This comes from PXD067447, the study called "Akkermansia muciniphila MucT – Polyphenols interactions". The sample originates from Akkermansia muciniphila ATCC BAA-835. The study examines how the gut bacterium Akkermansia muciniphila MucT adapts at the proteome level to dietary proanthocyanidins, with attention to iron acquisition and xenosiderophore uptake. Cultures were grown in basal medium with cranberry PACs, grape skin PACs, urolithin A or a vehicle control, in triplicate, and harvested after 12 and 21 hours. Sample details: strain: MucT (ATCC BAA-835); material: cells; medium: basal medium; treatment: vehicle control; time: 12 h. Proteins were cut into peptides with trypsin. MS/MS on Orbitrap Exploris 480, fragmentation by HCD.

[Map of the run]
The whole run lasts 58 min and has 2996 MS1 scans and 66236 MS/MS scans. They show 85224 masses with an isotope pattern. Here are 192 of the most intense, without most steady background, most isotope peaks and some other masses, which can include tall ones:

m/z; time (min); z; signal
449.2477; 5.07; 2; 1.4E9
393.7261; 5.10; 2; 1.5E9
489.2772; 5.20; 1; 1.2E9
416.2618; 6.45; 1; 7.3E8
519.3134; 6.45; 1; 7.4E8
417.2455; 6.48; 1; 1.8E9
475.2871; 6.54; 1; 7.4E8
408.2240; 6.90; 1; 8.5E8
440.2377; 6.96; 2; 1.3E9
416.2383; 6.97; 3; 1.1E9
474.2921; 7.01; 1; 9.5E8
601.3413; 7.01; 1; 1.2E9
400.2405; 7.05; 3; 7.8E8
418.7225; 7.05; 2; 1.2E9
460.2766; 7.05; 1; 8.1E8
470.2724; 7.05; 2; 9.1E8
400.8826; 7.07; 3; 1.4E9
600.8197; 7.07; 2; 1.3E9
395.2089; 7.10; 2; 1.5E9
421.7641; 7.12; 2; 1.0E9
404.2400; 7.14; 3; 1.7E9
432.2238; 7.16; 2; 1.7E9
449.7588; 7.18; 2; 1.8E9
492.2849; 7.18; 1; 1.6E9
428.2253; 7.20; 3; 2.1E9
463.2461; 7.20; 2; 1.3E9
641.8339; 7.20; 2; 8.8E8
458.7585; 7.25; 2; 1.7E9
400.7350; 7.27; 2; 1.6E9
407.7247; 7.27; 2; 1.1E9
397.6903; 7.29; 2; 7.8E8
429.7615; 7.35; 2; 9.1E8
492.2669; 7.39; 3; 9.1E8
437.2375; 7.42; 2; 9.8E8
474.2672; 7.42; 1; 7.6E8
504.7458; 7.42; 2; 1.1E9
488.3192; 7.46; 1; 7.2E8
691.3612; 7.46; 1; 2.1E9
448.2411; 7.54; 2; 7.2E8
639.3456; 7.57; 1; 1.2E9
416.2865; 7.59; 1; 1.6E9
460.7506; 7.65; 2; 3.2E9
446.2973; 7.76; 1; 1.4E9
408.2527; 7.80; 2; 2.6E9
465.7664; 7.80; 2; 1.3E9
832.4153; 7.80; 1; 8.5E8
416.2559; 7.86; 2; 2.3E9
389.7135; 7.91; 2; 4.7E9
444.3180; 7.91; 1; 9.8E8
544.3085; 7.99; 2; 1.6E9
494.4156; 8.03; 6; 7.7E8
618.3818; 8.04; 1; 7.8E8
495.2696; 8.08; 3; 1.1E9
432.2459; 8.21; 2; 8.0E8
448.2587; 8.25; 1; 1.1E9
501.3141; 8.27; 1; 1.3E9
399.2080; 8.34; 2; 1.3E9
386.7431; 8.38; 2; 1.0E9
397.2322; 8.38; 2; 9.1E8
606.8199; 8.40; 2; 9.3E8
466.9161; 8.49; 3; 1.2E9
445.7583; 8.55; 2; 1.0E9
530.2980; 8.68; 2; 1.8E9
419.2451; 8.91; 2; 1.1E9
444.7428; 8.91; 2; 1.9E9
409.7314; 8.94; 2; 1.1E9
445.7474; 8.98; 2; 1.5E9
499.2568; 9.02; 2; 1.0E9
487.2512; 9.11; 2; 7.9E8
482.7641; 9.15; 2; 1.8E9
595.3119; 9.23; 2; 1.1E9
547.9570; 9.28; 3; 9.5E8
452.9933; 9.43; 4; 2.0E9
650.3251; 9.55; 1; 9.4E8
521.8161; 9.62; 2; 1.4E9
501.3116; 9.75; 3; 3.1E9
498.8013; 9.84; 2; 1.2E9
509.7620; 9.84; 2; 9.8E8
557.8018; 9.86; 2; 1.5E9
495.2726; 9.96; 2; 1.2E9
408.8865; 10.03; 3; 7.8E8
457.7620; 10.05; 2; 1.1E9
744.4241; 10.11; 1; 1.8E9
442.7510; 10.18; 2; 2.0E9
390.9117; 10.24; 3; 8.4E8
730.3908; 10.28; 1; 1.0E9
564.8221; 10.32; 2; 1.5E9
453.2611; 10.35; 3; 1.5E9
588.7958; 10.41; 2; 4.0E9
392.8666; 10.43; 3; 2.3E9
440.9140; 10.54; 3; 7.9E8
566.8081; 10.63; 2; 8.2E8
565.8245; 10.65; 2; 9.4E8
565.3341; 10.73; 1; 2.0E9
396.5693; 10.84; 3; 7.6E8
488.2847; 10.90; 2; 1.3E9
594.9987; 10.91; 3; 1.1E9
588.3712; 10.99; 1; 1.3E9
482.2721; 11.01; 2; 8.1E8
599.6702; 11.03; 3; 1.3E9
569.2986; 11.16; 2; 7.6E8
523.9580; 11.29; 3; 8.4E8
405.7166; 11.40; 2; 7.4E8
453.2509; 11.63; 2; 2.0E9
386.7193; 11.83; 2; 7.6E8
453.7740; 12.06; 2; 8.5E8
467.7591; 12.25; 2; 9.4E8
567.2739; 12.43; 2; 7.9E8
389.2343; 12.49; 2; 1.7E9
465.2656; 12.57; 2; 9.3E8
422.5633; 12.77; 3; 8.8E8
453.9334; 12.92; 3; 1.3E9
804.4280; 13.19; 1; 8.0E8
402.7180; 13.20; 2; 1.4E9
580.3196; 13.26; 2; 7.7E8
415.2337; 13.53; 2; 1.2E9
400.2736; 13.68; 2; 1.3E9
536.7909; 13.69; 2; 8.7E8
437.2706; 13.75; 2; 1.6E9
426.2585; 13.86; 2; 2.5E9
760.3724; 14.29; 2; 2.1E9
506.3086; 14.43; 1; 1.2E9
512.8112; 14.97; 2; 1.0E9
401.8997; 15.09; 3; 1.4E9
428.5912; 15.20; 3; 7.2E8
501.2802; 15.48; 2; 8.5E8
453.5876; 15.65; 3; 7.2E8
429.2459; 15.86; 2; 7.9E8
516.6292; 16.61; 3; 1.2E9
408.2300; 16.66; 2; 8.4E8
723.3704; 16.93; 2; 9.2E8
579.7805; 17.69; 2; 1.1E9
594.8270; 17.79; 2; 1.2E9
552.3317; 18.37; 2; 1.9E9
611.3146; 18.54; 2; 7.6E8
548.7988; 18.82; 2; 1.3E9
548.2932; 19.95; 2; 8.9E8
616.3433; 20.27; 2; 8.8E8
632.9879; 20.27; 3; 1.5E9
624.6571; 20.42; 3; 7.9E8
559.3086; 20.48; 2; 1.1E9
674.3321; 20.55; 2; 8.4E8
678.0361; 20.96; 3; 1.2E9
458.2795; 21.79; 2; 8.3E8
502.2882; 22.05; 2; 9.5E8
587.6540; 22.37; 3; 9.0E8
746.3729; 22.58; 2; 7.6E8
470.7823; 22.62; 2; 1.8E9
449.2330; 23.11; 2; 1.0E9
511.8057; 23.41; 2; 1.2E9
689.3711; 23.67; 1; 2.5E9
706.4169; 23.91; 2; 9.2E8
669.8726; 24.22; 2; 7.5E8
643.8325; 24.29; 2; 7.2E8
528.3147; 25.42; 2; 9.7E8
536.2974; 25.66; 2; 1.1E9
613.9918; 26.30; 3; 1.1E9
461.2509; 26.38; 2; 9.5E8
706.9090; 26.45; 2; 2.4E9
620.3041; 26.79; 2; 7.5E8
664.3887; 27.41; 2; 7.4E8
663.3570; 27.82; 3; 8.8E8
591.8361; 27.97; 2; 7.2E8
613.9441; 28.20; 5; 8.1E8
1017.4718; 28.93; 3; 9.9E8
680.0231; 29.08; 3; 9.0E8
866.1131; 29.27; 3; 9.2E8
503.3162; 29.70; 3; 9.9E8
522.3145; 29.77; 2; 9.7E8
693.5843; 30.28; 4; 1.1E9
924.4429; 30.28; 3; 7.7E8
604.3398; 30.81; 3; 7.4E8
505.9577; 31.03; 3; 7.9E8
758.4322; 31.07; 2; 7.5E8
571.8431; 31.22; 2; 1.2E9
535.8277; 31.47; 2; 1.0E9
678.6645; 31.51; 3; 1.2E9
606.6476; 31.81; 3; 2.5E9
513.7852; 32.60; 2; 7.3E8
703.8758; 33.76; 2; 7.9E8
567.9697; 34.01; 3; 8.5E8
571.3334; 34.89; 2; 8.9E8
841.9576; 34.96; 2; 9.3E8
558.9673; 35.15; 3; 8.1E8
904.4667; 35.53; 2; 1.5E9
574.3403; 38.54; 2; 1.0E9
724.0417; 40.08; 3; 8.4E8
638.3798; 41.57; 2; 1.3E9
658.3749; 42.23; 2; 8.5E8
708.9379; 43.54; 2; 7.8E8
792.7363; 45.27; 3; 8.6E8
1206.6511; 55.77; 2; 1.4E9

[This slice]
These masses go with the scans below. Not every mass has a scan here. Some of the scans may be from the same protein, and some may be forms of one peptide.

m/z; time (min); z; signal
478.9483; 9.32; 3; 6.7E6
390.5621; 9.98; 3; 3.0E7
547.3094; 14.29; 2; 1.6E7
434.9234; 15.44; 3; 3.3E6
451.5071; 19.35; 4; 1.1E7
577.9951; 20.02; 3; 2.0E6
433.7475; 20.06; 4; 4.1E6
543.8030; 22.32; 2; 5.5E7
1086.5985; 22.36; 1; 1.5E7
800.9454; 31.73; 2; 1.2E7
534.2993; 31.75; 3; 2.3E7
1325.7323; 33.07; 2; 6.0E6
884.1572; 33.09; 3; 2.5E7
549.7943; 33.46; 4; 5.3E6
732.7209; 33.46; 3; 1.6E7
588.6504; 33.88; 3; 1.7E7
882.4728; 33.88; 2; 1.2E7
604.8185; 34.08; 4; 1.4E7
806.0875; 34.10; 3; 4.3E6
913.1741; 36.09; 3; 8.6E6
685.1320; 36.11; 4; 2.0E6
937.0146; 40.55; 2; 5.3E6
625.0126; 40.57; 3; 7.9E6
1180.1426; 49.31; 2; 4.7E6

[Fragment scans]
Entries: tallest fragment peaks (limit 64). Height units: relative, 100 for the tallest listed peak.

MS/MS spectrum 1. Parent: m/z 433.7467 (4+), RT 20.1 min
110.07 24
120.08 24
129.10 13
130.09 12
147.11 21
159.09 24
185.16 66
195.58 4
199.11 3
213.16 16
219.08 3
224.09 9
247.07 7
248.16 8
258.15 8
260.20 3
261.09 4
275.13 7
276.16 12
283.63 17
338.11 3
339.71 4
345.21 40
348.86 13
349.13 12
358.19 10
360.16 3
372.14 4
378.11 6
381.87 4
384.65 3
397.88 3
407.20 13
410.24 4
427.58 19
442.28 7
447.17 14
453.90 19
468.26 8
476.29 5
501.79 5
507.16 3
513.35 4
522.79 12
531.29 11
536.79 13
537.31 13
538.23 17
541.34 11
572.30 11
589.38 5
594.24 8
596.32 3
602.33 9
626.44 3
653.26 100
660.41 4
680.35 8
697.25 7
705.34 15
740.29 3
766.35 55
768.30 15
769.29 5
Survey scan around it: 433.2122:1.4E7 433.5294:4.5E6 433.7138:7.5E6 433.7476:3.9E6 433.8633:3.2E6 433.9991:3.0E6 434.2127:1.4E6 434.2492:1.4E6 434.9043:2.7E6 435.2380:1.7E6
Matched peaks: 147.11 y(1) +K, 260.20 y(2) +L, 476.29 y(4) +CL, 589.38 y(5) +I, 660.41 y(6) +A, 596.32 y(11)(2+), 397.88 y(11)(3+), 442.28 b(4), 541.34 b(5) +V, 339.71 b(6)(2+) +H, 468.26 b(9)(2+) +EAG, 536.79 b(10)(2+) +H, 358.19 b(10)(3+), 572.30 b(11)(2+) +A, 381.87 b(11)(3+), 680.35 b(13)(2+) +IC, 453.90 b(13)(3+), 129.10 y(1)-H2O, 130.09 y(1)-NH3, 513.35 a(5), 110.07 Imm-H
ID: RITAVHEAGHAICLLK
Confidence: 99%
Competing matches: -
Source protein: ATP-dependent zinc metalloprotease FtsH (ftsH, B2UMY1)
Probable second peptide in the scan: HHDGFCAWPTK (3+, m/z 433.53): 248.16 y(2), 275.13 b(2), 345.21 y(3), 447.17 b(4), 531.29 y(4), 594.24 b(5), 602.33 y(5), 705.34 y(6)

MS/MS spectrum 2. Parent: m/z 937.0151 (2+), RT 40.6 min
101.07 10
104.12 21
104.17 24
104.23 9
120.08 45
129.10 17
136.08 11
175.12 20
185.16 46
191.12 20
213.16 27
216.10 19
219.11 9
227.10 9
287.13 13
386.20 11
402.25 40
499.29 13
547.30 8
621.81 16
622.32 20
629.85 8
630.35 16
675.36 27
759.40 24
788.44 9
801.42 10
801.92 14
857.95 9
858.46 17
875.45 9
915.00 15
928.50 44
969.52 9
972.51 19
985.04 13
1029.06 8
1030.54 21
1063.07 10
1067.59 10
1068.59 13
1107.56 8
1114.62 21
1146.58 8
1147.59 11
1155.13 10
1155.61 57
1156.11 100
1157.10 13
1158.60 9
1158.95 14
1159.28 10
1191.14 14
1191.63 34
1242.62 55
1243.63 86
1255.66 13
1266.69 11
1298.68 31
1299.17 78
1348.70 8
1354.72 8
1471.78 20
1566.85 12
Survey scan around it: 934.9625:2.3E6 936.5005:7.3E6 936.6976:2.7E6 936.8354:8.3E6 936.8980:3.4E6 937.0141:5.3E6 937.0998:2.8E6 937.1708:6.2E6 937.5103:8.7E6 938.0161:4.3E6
Matched peaks: 175.12 y(1) +R, 402.25 y(4) +AVG, 630.35 y(6) +ID, 759.40 y(7) +E, 1114.62 b(10), 1471.78 b(13) +EID, 928.50 precursor-NH3(2+), 120.08 Imm-F
ID: RTAPSLIFIDEIDAVGR
Confidence: 90%
Competing matches: -
Source protein: ATP-dependent zinc metalloprotease FtsH (ftsH, B2UMY1)
Probable second peptide in the scan: IVSQAPEDRPILFVPDQNLGAWVSR (3+, m/z 936.50): 213.16 b(2), 547.30 y(4), 675.36 y(6), 788.44 y(7), 1030.54 y(9), 1242.62 y(11)

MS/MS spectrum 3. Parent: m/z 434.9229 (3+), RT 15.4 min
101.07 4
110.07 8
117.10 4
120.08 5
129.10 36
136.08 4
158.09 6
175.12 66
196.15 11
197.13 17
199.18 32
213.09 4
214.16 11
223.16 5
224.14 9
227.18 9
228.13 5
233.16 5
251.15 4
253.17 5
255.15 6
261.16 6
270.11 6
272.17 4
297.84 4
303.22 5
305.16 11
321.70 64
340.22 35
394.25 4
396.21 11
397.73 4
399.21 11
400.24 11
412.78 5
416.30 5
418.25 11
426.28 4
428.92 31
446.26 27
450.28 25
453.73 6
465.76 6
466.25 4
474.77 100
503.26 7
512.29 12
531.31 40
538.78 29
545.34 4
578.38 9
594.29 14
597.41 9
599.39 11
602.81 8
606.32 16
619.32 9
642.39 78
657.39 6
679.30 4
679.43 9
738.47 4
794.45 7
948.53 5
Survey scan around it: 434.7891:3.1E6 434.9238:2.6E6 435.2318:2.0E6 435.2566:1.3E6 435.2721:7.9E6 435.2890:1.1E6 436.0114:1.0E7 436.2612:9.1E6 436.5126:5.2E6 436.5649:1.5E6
Matched peaks: 175.12 y(1) +R, 303.22 y(2) +K, 450.28 y(3) +F, 578.38 y(4) +K, 679.43 y(5) +T, 340.22 y(5)(2+), 794.45 y(6) +D, 397.73 y(6)(2+), 446.26 y(7)(2+) +P, 948.53 y(8) +G, 474.77 y(8)(2+), 531.31 y(9)(2+) +L, 158.09 y(1)-NH3, 465.76 y(8)-H2O(2+), 466.25 y(8)-NH3(2+), 224.14 b(2)-H2O, 394.25 b(4)-H2O, 606.32 b(6)-H2O, 101.07 a(1), 214.16 a(2), 428.92 precursor-H2O(3+), 199.18 int. LL-CO, 213.09 int. PD, 227.18 int. LL, 270.11 int. GPD, 120.08 Imm-F
ID: QLLGPDTKFKR
Confidence: 99%
Competing matches: -
Source protein: ATP-dependent zinc metalloprotease FtsH (ftsH, B2UMY1)

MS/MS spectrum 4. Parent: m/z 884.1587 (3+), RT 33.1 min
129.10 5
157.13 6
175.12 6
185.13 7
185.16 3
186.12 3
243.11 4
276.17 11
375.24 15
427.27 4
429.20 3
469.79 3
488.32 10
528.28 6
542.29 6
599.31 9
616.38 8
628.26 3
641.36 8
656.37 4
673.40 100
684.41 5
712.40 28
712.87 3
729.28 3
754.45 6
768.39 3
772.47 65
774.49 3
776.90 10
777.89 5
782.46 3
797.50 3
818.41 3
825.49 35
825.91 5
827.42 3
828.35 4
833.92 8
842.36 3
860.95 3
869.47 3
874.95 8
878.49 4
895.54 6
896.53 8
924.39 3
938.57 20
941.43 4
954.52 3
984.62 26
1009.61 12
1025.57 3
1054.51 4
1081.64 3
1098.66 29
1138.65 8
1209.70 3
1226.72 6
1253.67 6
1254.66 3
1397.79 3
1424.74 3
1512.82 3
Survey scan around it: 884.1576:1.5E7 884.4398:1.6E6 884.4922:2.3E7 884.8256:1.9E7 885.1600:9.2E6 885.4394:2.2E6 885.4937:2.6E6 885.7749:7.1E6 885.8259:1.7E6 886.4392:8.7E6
Matched peaks: 175.12 y(1) +R, 276.17 y(2) +T, 375.24 y(3) +V, 488.32 y(4) +I, 616.38 y(5) +Q, 673.40 y(6) +G, 772.47 y(7) +V, 984.62 y(9) +VL, 1098.66 y(10) +N, 1226.72 y(11) +Q, 1397.79 y(13) +GN, 1512.82 y(14) +D, 185.13 b(2) +IA, 427.27 b(5) +GGK, 542.29 b(6) +D, 599.31 b(7) +G, 712.40 b(8) +I, 825.49 b(9) +I, 938.57 b(10) +L, 469.79 b(10)(2+), 1009.61 b(11) +A, 1138.65 b(12) +E, 1253.67 b(13) +D, 1424.74 b(15) +GN, 712.87 b(15)(2+), 776.90 b(16)(2+) +Q, 833.92 b(17)(2+) +N, 656.37 y(6)-NH3, 754.45 y(7)-H2O, 1081.64 y(10)-NH3, 1209.70 y(11)-NH3, 768.39 b(16)-NH3(2+), 874.95 b(18)-NH3(2+), 157.13 a(2), 684.41 a(8), 878.49 precursor-NH3(3+), 186.12 int. GK, 243.11 int. NQ, 429.20 int. LAED
ID: IAGGKDGIILAEDGNQNVLVGQIVTR
Confidence: 99%
Competing matches: -
Source protein: ATP-dependent zinc metalloprotease FtsH (ftsH, B2UMY1)

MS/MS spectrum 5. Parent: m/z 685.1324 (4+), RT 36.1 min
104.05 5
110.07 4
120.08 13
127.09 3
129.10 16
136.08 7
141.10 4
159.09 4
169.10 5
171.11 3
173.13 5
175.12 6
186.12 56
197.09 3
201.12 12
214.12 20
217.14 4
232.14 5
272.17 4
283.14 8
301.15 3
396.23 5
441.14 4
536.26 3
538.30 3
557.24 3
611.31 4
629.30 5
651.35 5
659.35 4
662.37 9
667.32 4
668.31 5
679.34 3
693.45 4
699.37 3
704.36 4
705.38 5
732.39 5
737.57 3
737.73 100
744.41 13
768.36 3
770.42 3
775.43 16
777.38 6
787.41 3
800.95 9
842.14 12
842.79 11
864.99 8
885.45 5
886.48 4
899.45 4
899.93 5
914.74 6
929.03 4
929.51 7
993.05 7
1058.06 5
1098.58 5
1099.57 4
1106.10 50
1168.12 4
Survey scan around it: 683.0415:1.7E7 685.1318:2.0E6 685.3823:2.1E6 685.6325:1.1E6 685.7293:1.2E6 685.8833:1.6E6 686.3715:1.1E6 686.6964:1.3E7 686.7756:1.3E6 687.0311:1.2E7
Matched peaks: 175.12 y(1) +R, 232.14 y(2) +G, 272.17 y(7)(3+), 538.30 y(9)(2+) +FN, 651.35 y(11)(2+) +PE, 744.41 y(13)(2+) +SV, 800.95 y(14)(2+) +L, 864.99 y(15)(2+) +K, 929.03 y(16)(2+) +Q, 993.05 y(18)(2+) +GA, 662.37 y(18)(3+), 705.38 y(19)(3+) +E, 1106.10 y(20)(2+) +P, 737.73 y(20)(3+), 775.43 y(21)(3+) +I, 842.14 y(23)(3+) +SL, 214.12 b(2) +NV, 301.15 b(3) +S, 197.09 b(2)-NH3, 283.14 b(3)-H2O, 396.23 b(4)-H2O, 186.12 a(2), 173.13 int. SL-CO, 201.12 int. SL, 120.08 Imm-F
ID: NVSLIPEGAQKLSVPEFNRLALEGR
Confidence: 99%
Competing matches: -
Source protein: ATP-dependent zinc metalloprotease FtsH (ftsH, B2UMY1)

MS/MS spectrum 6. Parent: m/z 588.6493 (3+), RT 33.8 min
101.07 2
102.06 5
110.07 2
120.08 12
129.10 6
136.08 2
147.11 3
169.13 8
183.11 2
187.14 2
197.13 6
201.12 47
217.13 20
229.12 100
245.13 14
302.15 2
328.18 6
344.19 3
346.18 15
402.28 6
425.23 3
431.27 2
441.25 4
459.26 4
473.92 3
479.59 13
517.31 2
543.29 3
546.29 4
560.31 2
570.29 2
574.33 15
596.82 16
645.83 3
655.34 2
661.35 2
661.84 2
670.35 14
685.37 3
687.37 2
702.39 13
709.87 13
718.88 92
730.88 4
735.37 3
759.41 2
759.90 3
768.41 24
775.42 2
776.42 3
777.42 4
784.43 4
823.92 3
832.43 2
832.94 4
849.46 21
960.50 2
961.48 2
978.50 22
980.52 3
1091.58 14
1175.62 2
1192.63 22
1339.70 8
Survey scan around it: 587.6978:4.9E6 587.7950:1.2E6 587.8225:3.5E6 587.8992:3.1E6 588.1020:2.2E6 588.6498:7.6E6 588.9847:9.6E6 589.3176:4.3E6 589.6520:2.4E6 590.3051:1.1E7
Matched peaks: 147.11 y(1) +K, 402.28 y(3) +RV, 517.31 y(4) +D, 574.33 y(5) +G, 702.39 y(6) +Q, 849.46 y(7) +F, 978.50 y(8) +E, 1091.58 y(9) +L, 546.29 y(9)(2+), 1192.63 y(10) +T, 596.82 y(10)(2+), 1339.70 y(11) +F, 670.35 y(11)(2+), 718.88 y(12)(2+) +P, 479.59 y(12)(3+), 768.41 y(13)(2+) +V, 832.94 y(14)(2+) +E, 229.12 b(2) +VE, 425.23 b(4) +VP, 129.10 y(1)-H2O, 685.37 y(6)-NH3, 832.43 y(7)-NH3, 960.50 y(8)-H2O, 961.48 y(8)-NH3, 661.35 y(11)-H2O(2+), 661.84 y(11)-NH3(2+), 709.87 y(12)-H2O(2+), 759.41 y(13)-H2O(2+), 759.90 y(13)-NH3(2+), 655.34 b(6)-H2O, 201.12 a(2), 169.13 int. VP-CO, 197.13 int. VP, 217.13 int. PF-CO, 245.13 int. PF, 346.18 int. PFT, 459.26 int. PFTL, 735.37 int. PFTLEF, 101.07 Imm-Q, 102.06 Imm-E, 120.08 Imm-F
ID: VEVPFTLEFQGDRVK
Confidence: 99%
Competing matches: -
Source protein: ATP-dependent zinc metalloprotease FtsH (ftsH, B2UMY1)

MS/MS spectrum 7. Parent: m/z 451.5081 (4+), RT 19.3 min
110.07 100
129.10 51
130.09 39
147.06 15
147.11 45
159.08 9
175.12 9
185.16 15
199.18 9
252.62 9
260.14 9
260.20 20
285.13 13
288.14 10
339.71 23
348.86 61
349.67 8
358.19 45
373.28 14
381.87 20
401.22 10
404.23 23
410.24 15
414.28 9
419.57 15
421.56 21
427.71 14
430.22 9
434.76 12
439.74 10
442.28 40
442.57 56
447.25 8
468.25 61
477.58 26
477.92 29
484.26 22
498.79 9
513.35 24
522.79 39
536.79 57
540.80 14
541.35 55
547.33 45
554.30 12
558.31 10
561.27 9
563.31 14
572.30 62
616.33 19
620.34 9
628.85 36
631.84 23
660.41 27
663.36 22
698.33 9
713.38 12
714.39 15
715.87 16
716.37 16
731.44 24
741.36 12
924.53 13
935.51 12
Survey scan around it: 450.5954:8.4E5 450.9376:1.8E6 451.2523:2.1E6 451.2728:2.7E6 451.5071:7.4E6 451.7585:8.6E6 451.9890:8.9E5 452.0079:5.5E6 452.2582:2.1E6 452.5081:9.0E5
Against scan 1, this peptide measures about 71.05 Da heavier. The peaks in common include scan 1's b(6)(2+), b(9)(2+), b(10)(2+), b(10)(3+), b(11)(2+), b(11)(3+), y(1) and y(2). Moved by the same mass, divided by the ion's charge: that scan's b(13)(2+) to 715.87, b(13)(3+) to 477.58, y(4) to 547.33, y(5) to 660.41, y(6) to 731.44.
Matched peaks: 147.11 y(1) +K, 260.20 y(2) +L, 373.28 y(3) +L, 547.33 y(4) +C[Propionamide], 660.41 y(5) +I, 731.44 y(6) +A, 434.76 y(7)(2+) +H, 498.79 y(9)(2+) +AG, 563.31 y(10)(2+) +E, 631.84 y(11)(2+) +H, 421.56 y(11)(3+), 442.28 b(4), 541.35 b(5) +V, 339.71 b(6)(2+) +H, 404.23 b(7)(2+) +E, 439.74 b(8)(2+) +A, 935.51 b(9) +G, 468.25 b(9)(2+), 536.79 b(10)(2+) +H, 358.19 b(10)(3+), 572.30 b(11)(2+) +A, 381.87 b(11)(3+), 628.85 b(12)(2+) +I, 419.57 b(12)(3+), 715.87 b(13)(2+) +C[Propionamide], 477.58 b(13)(3+), 129.10 y(1)-H2O, 130.09 y(1)-NH3, 554.30 y(10)-H2O(2+), 620.34 b(12)-NH3(2+), 414.28 a(4), 513.35 a(5), 447.25 precursor-NH3(4+), 260.14 int. IC[Propionamide]-CO, 288.14 int. IC[Propionamide], 401.22 int. IC[Propionamide]L, 110.07 Imm-H, 477.92 b(13)(3+) isotope, 716.37 b(13)(2+) isotope
ID: RITAVHEAGHAIC[Propionamide]LLK
Confidence: 90%
Competing matches: -
Source protein: ATP-dependent zinc metalloprotease FtsH (ftsH, B2UMY1)

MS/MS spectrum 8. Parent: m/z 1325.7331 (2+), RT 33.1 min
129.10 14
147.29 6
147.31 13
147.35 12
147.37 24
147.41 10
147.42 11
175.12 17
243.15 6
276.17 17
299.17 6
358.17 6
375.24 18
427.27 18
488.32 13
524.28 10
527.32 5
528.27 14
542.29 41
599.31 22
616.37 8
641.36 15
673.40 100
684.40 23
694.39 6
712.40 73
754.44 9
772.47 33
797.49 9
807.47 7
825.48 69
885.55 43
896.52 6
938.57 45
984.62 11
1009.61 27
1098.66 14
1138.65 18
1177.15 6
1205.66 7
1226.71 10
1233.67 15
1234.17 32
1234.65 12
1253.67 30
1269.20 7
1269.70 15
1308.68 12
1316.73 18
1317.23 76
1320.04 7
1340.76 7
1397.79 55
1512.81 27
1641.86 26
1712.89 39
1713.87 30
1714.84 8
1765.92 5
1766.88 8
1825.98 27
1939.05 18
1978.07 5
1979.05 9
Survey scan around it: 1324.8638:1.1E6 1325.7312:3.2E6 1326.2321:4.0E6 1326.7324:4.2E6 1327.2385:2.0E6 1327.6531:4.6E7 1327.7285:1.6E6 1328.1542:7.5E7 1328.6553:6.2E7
Same neutral mass as scan 4, in a different charge state and at about the same time. The peaks in common include that scan's y(5), y(6), y(7), y(9), y(10), y(11), y(13) and y(14).
Matched peaks: 175.12 y(1) +R, 276.17 y(2) +T, 375.24 y(3) +V, 488.32 y(4) +I, 616.37 y(5) +Q, 673.40 y(6) +G, 772.47 y(7) +V, 885.55 y(8) +L, 984.62 y(9) +V, 1098.66 y(10) +N, 1226.71 y(11) +Q, 1340.76 y(12) +N, 1397.79 y(13) +G, 1512.81 y(14) +D, 1641.86 y(15) +E, 1712.89 y(16) +A, 1825.98 y(17) +L, 1939.05 y(18) +I, 1233.67 y(24)(2+), 1269.20 y(25)(2+) +A, 299.17 b(4), 427.27 b(5) +K, 542.29 b(6) +D, 599.31 b(7) +G, 712.40 b(8) +I, 825.48 b(9) +I, 938.57 b(10) +L, 1009.61 b(11) +A, 1138.65 b(12) +E, 1253.67 b(13) +D, 1765.92 b(18), 1978.07 b(20) +LV, 524.28 b(6)-H2O, 694.39 b(8)-H2O, 807.47 b(9)-H2O, 684.40 a(8), 1316.73 precursor-H2O(2+), 1317.23 precursor-NH3(2+), 243.15 int. GGK, 358.17 int. GGKD, 1234.17 y(24)(2+) isotope, 1269.70 y(25)(2+) isotope
ID: IAGGKDGIILAEDGNQNVLVGQIVTR
Confidence: 99%
Competing matches: -
Source protein: ATP-dependent zinc metalloprotease FtsH (ftsH, B2UMY1)

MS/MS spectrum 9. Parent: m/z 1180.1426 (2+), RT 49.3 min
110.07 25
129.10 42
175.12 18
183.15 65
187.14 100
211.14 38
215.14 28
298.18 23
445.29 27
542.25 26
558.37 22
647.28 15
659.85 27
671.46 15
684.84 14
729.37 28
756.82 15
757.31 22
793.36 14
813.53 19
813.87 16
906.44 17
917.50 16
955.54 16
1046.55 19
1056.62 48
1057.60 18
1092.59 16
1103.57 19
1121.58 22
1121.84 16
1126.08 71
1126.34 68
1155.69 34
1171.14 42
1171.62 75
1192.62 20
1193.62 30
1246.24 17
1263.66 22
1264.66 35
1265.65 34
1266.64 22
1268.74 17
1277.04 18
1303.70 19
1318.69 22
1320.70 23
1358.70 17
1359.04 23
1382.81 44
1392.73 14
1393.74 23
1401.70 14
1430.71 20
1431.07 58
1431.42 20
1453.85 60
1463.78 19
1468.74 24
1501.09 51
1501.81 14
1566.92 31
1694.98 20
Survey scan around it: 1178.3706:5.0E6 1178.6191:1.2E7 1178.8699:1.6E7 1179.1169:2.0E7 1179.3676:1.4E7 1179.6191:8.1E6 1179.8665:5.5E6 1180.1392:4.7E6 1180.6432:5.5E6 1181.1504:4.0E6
Matched peaks: 445.29 y(4), 558.37 y(5) +L, 671.46 y(6) +L, 813.53 y(8) +AA, 1056.62 y(10) +NE, 1155.69 y(11) +V, 1268.74 y(12) +L, 1382.81 y(13) +N, 1453.85 y(14) +A, 1566.92 y(15) +L, 1694.98 y(16) +Q, 955.54 y(19)(2+) +SGA, 1057.60 y(21)(2+) +GF, 793.36 b(9), 906.44 b(10) +L, 129.10 y(1)-H2O, 1092.59 y(22)-NH3(2+), 647.28 b(8)-H2O, 1171.14 precursor-H2O(2+), 1171.62 precursor-NH3(2+)
ID: GTSGFSGAQLANLVNEAALLAARK
Confidence: 99%
Competing matches: -
Source protein: ATP-dependent zinc metalloprotease FtsH (ftsH, B2UMY1)

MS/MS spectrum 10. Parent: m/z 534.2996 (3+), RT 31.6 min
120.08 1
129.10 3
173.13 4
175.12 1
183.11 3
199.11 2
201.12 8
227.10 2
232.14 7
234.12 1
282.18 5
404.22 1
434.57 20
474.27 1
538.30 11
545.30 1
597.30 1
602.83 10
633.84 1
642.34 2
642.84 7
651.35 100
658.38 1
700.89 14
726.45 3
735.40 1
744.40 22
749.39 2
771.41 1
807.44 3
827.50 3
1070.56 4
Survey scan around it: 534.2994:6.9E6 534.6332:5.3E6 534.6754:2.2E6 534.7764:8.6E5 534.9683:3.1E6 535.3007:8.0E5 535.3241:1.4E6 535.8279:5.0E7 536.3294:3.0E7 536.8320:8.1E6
Relative to scan 5, this peptide measures about 1136.62 Da lighter. Recurring here: that scan's y(1), y(2), y(9)(2+), y(11)(2+) and y(13)(2+).
Matched peaks: 175.12 y(1) +R, 232.14 y(2) +G, 474.27 y(4) +LE, 545.30 y(5) +A, 658.38 y(6) +L, 538.30 y(9)(2+) +FNR, 602.83 y(10)(2+) +E, 651.35 y(11)(2+) +P, 434.57 y(11)(3+), 700.89 y(12)(2+) +V, 744.40 y(13)(2+) +S, 201.12 b(2) +LS, 642.34 y(11)-H2O(2+), 642.84 y(11)-NH3(2+), 735.40 y(13)-H2O(2+), 183.11 b(2)-H2O, 282.18 b(3)-H2O, 173.13 a(2), 199.11 int. PE-CO, 227.10 int. PE, 120.08 Imm-F
ID: LSVPEFNRLALEGR
Confidence: 99%
Competing matches: -
Source protein: ATP-dependent zinc metalloprotease FtsH (ftsH, B2UMY1)

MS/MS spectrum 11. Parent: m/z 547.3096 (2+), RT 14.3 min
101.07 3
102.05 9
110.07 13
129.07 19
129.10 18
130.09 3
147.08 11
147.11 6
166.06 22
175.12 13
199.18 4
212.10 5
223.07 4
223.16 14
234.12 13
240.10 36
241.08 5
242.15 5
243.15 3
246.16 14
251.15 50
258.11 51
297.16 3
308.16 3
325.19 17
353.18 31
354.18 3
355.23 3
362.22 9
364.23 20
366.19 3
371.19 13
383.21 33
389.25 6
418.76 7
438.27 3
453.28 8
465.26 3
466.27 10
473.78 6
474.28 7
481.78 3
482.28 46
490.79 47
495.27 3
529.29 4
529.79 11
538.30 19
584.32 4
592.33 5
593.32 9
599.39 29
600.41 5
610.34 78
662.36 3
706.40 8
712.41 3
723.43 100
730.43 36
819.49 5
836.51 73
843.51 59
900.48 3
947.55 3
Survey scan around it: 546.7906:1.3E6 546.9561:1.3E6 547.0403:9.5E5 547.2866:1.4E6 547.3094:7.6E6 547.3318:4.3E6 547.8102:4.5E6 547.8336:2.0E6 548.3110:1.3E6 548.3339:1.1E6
Matched peaks: 175.12 y(1) +R, 246.16 y(2) +A, 383.21 y(3) +H, 482.28 y(4) +V, 610.34 y(5) +Q, 723.43 y(6) +L, 362.22 y(6)(2+), 836.51 y(7) +I, 418.76 y(7)(2+), 258.11 b(2) +EQ, 371.19 b(3) +I, 366.19 y(3)-NH3, 465.26 y(4)-NH3, 593.32 y(5)-NH3, 297.16 y(5)-NH3(2+), 706.40 y(6)-NH3, 819.49 y(7)-NH3, 947.55 y(8)-NH3, 474.28 y(8)-NH3(2+), 240.10 b(2)-H2O, 353.18 b(3)-H2O, 466.27 b(4)-H2O, 102.05 a(1), 538.30 precursor-H2O(2+), 242.15 int. QI, 355.23 int. QIL, 101.07 Imm-Q, 110.07 Imm-H
ID: EQILQVHAR
Confidence: 99%
Competing matches: -
Source protein: ATP-dependent zinc metalloprotease FtsH (ftsH, B2UMY1)
Probable second peptide in the scan: IHIMPIGGKK (2+, m/z 547.33): 147.11 y(1), 251.15 b(2), 364.23 b(3), 389.25 y(4), 495.27 b(4), 592.33 b(5), 599.39 y(6), 730.43 y(7), 843.51 y(8)

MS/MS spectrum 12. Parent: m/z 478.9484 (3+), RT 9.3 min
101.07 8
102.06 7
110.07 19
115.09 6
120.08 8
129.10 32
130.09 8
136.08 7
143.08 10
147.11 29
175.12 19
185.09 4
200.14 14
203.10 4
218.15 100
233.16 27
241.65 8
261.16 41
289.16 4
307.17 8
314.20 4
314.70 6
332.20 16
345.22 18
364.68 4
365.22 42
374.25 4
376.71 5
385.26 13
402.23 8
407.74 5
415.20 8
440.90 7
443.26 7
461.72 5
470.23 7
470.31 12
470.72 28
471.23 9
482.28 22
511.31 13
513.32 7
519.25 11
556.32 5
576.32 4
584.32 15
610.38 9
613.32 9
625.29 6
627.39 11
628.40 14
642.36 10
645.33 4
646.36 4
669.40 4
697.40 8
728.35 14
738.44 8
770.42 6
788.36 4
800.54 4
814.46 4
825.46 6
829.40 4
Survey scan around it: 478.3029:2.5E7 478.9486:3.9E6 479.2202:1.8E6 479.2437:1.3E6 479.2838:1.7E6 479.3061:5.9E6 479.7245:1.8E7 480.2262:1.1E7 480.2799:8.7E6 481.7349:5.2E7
Matched peaks: 147.11 y(1) +K, 374.25 y(3) +AR, 511.31 y(4) +H, 610.38 y(5) +V, 738.44 y(6) +Q, 471.23 b(4), 584.32 b(5) +I, 697.40 b(6) +L, 825.46 b(7) +Q, 129.10 y(1)-H2O, 130.09 y(1)-NH3, 556.32 a(5), 669.40 a(6), 101.07 Imm-Q, 102.06 Imm-E, 110.07 Imm-H
ID: GREQILQVHARK
Confidence: 99%
Competing matches: -
Source protein: ATP-dependent zinc metalloprotease FtsH (ftsH, B2UMY1)

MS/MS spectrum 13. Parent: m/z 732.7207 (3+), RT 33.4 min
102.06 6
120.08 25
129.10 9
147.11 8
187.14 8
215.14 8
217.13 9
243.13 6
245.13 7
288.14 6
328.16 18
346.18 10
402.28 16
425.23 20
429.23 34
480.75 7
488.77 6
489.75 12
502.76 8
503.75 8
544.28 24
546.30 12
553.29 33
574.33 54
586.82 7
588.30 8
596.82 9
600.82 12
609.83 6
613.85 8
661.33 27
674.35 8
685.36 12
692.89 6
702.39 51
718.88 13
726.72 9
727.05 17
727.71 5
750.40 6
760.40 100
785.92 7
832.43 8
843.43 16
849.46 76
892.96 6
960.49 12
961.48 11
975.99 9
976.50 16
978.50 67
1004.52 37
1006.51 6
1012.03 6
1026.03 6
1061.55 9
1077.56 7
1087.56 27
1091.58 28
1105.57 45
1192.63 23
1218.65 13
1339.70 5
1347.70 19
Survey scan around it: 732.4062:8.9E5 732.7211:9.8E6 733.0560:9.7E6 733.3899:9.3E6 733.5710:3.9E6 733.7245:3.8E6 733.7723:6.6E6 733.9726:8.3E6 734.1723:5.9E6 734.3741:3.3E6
Against scan 6, the neutral mass is about 432.21 Da heavier. Recurring here: scan 6's y(7), y(8), y(9), y(9)(2+), y(10), y(10)(2+), y(11) and y(12)(2+). Shifted by that mass: that scan's b(2) to 661.33 (b(5) here).
Matched peaks: 147.11 y(1) +K, 402.28 y(3) +RV, 574.33 y(5) +GD, 702.39 y(6) +Q, 849.46 y(7) +F, 425.23 y(7)(2+), 978.50 y(8) +E, 489.75 y(8)(2+), 1091.58 y(9) +L, 546.30 y(9)(2+), 1192.63 y(10) +T, 596.82 y(10)(2+), 1339.70 y(11) +F, 718.88 y(12)(2+) +P, 661.33 b(5), 760.40 b(6) +V, 429.23 b(7)(2+) +P, 1004.52 b(8) +F, 502.76 b(8)(2+), 1105.57 b(9) +T, 553.29 b(9)(2+), 1218.65 b(10) +L, 609.83 b(10)(2+), 1347.70 b(11) +E, 674.35 b(11)(2+), 975.99 b(16)(2+), 129.10 y(1)-H2O, 685.36 y(6)-NH3, 832.43 y(7)-NH3, 960.49 y(8)-H2O, 961.48 y(8)-NH3, 480.75 y(8)-H2O(2+), 588.30 y(10)-NH3(2+), 1087.56 b(9)-H2O, 544.28 b(9)-H2O(2+), 600.82 b(10)-H2O(2+), 726.72 precursor-H2O(3+), 727.05 precursor-NH3(3+), 187.14 int. TL-CO, 215.14 int. TL, 217.13 int. PF-CO, 243.13 int. LE, 245.13 int. PF, 328.16 int. PFT-H2O, 346.18 int. PFT, 102.06 Imm-E, 120.08 Imm-F
ID: FERVEVPFTLEFQGDRVK
Confidence: 99%
Competing matches: -
Source protein: ATP-dependent zinc metalloprotease FtsH (ftsH, B2UMY1)

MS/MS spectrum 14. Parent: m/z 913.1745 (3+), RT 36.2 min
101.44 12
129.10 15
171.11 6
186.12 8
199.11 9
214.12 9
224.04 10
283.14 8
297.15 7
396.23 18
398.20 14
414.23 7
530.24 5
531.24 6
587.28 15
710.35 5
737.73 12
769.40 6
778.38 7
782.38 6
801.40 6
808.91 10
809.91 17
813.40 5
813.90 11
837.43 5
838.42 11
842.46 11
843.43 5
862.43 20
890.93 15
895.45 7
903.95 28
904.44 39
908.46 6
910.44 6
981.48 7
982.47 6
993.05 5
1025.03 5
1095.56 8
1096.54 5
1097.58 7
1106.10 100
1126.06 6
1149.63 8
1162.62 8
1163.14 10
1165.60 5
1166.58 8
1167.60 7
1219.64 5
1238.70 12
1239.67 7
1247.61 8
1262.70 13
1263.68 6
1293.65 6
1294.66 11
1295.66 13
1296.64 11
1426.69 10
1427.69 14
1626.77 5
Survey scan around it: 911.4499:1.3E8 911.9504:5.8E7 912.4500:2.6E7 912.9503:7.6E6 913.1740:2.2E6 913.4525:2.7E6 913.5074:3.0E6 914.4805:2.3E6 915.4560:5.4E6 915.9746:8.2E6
Same neutral mass as scan 5, in a different charge state and at about the same time. The peaks in common include scan 5's b(2), y(18)(2+) and y(20)(2+).
Matched peaks: 993.05 y(18)(2+), 1106.10 y(20)(2+) +PE, 1162.62 y(21)(2+) +I, 1262.70 y(23)(2+) +SL, 214.12 b(2) +NV, 414.23 b(4) +SL, 1097.58 y(20)-NH3(2+), 283.14 b(3)-H2O, 396.23 b(4)-H2O, 186.12 a(2)
ID: NVSLIPEGAQKLSVPEFNRLALEGR
Confidence: 60%
Competing matches: something else [40%]
Source protein: ATP-dependent zinc metalloprotease FtsH (ftsH, B2UMY1), if the peptide is right

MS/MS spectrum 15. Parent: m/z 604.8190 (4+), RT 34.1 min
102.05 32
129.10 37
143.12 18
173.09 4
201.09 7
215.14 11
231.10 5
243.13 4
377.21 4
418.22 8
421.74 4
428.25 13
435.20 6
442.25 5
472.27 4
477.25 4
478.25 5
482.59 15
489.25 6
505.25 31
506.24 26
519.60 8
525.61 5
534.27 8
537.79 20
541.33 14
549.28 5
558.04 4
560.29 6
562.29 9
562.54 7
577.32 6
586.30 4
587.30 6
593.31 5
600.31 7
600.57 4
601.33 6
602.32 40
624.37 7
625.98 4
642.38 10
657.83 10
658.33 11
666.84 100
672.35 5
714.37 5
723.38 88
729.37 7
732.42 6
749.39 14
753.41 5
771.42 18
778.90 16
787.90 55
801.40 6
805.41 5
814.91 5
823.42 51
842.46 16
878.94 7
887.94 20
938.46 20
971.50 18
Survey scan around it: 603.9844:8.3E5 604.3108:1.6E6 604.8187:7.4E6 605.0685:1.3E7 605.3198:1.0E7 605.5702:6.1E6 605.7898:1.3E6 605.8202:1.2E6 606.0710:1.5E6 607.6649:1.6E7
Matched peaks: 418.22 y(3) +WGR, 505.25 y(4) +S, 732.42 y(6) +KV, 537.79 y(9)(2+) +ARD, 602.32 y(10)(2+) +E, 666.84 y(11)(2+) +E, 723.38 y(12)(2+) +L, 482.59 y(12)(3+), 787.90 y(13)(2+) +E, 525.61 y(13)(3+), 823.42 y(14)(2+) +A, 549.28 y(14)(3+), 887.94 y(15)(2+) +E, 938.46 y(16)(2+) +T, 625.98 y(16)(3+), 749.39 y(19)(3+) +KEI, 562.29 y(19)(4+), 428.25 b(4), 541.33 b(5) +I, 642.38 b(6) +T, 771.42 b(7) +E, 842.46 b(8) +A, 421.74 b(8)(2+), 971.50 b(9) +E, 593.31 y(10)-H2O(2+), 657.83 y(11)-H2O(2+), 778.90 y(13)-H2O(2+), 878.94 y(15)-H2O(2+), 624.37 b(6)-H2O, 753.41 b(7)-H2O, 377.21 b(7)-H2O(2+), 477.25 b(9)-H2O(2+), 143.12 a(2), 600.31 precursor-H2O(4+), 600.57 precursor-NH3(4+), 173.09 int. EA-CO, 201.09 int. EA, 215.14 int. IT, 231.10 int. TE, 243.13 int. EI, 472.27 int. KEIT, 102.05 Imm-E, 562.54 y(19)(4+) isotope, 658.33 y(11)-H2O(2+) isotope
ID: GLKEITEAELEEARDKVSWGR
Confidence: 99%
Competing matches: -
Source protein: ATP-dependent zinc metalloprotease FtsH (ftsH, B2UMY1)

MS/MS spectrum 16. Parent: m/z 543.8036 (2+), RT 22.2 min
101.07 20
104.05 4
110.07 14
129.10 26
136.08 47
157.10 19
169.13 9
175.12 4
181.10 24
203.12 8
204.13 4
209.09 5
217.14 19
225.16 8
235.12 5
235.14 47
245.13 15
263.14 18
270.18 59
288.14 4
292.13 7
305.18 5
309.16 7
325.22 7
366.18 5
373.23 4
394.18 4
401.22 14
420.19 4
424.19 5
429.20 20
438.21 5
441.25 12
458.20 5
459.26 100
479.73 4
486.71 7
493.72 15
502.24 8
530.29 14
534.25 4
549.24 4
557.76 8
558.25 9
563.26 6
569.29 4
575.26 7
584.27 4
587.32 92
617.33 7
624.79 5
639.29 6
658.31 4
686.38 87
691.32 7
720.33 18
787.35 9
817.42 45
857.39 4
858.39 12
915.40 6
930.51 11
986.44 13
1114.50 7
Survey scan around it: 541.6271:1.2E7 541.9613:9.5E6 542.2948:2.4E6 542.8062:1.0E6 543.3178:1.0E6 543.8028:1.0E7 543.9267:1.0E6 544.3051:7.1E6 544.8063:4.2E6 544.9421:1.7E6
Matched peaks: 204.13 y(2) +GK, 305.18 y(3) +T, 459.26 y(5) +PG, 530.29 y(6) +A, 587.32 y(7) +G, 686.38 y(8) +V, 817.42 y(9) +M, 930.51 y(10) +L, 157.10 b(2) +GV, 270.18 b(3) +L, 401.22 b(4) +M, 441.25 y(5)-H2O, 129.10 a(2), 373.23 a(4), 217.14 int. LM-CO, 245.13 int. LM, 288.14 int. MVG, 104.05 Imm-M
ID: GVLMVGAPGTGK
Confidence: 99%
Competing matches: -
Source protein: ATP-dependent zinc metalloprotease FtsH (ftsH, B2UMY1)

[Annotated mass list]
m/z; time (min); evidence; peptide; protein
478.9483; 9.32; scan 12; GREQILQVHARK; ftsH
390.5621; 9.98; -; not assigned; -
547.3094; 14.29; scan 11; EQILQVHAR; ftsH
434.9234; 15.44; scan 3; QLLGPDTKFKR; ftsH
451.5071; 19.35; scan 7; RITAVHEAGHAIC[Propionamide]LLK; ftsH
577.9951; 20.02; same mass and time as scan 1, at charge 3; RITAVHEAGHAICLLK; ftsH
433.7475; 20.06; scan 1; RITAVHEAGHAICLLK; ftsH
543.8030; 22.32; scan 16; GVLMVGAPGTGK; ftsH
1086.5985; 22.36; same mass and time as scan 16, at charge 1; GVLMVGAPGTGK; ftsH
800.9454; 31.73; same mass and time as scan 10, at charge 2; LSVPEFNRLALEGR; ftsH
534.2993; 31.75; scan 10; LSVPEFNRLALEGR; ftsH
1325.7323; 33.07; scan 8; IAGGKDGIILAEDGNQNVLVGQIVTR; ftsH
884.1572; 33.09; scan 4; IAGGKDGIILAEDGNQNVLVGQIVTR; ftsH
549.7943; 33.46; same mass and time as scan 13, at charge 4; FERVEVPFTLEFQGDRVK; ftsH
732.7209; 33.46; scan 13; FERVEVPFTLEFQGDRVK; ftsH
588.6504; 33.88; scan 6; VEVPFTLEFQGDRVK; ftsH
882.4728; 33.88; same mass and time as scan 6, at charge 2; VEVPFTLEFQGDRVK; ftsH
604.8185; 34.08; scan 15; GLKEITEAELEEARDKVSWGR; ftsH
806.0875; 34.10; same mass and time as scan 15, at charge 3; GLKEITEAELEEARDKVSWGR; ftsH
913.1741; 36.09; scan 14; NVSLIPEGAQKLSVPEFNRLALEGR (uncertain); ftsH, if the peptide is right
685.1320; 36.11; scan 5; NVSLIPEGAQKLSVPEFNRLALEGR; ftsH
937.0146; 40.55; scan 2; RTAPSLIFIDEIDAVGR; ftsH
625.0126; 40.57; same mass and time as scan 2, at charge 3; RTAPSLIFIDEIDAVGR; ftsH
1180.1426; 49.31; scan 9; GTSGFSGAQLANLVNEAALLAARK; ftsH

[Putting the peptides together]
- Scans 1, 2, 3, 4, 5, 6, 7, 8, 9, 10, 11, 12, 13, 15 and 16: 13 peptides of ATP-dependent zinc metalloprotease FtsH (ftsH, B2UMY1). These scans cover residues 142-192, 208-236, 328-339, 383-399, 467-478, 493-537 and 550-565 of its 812 residues. Scan 14 may belong here too.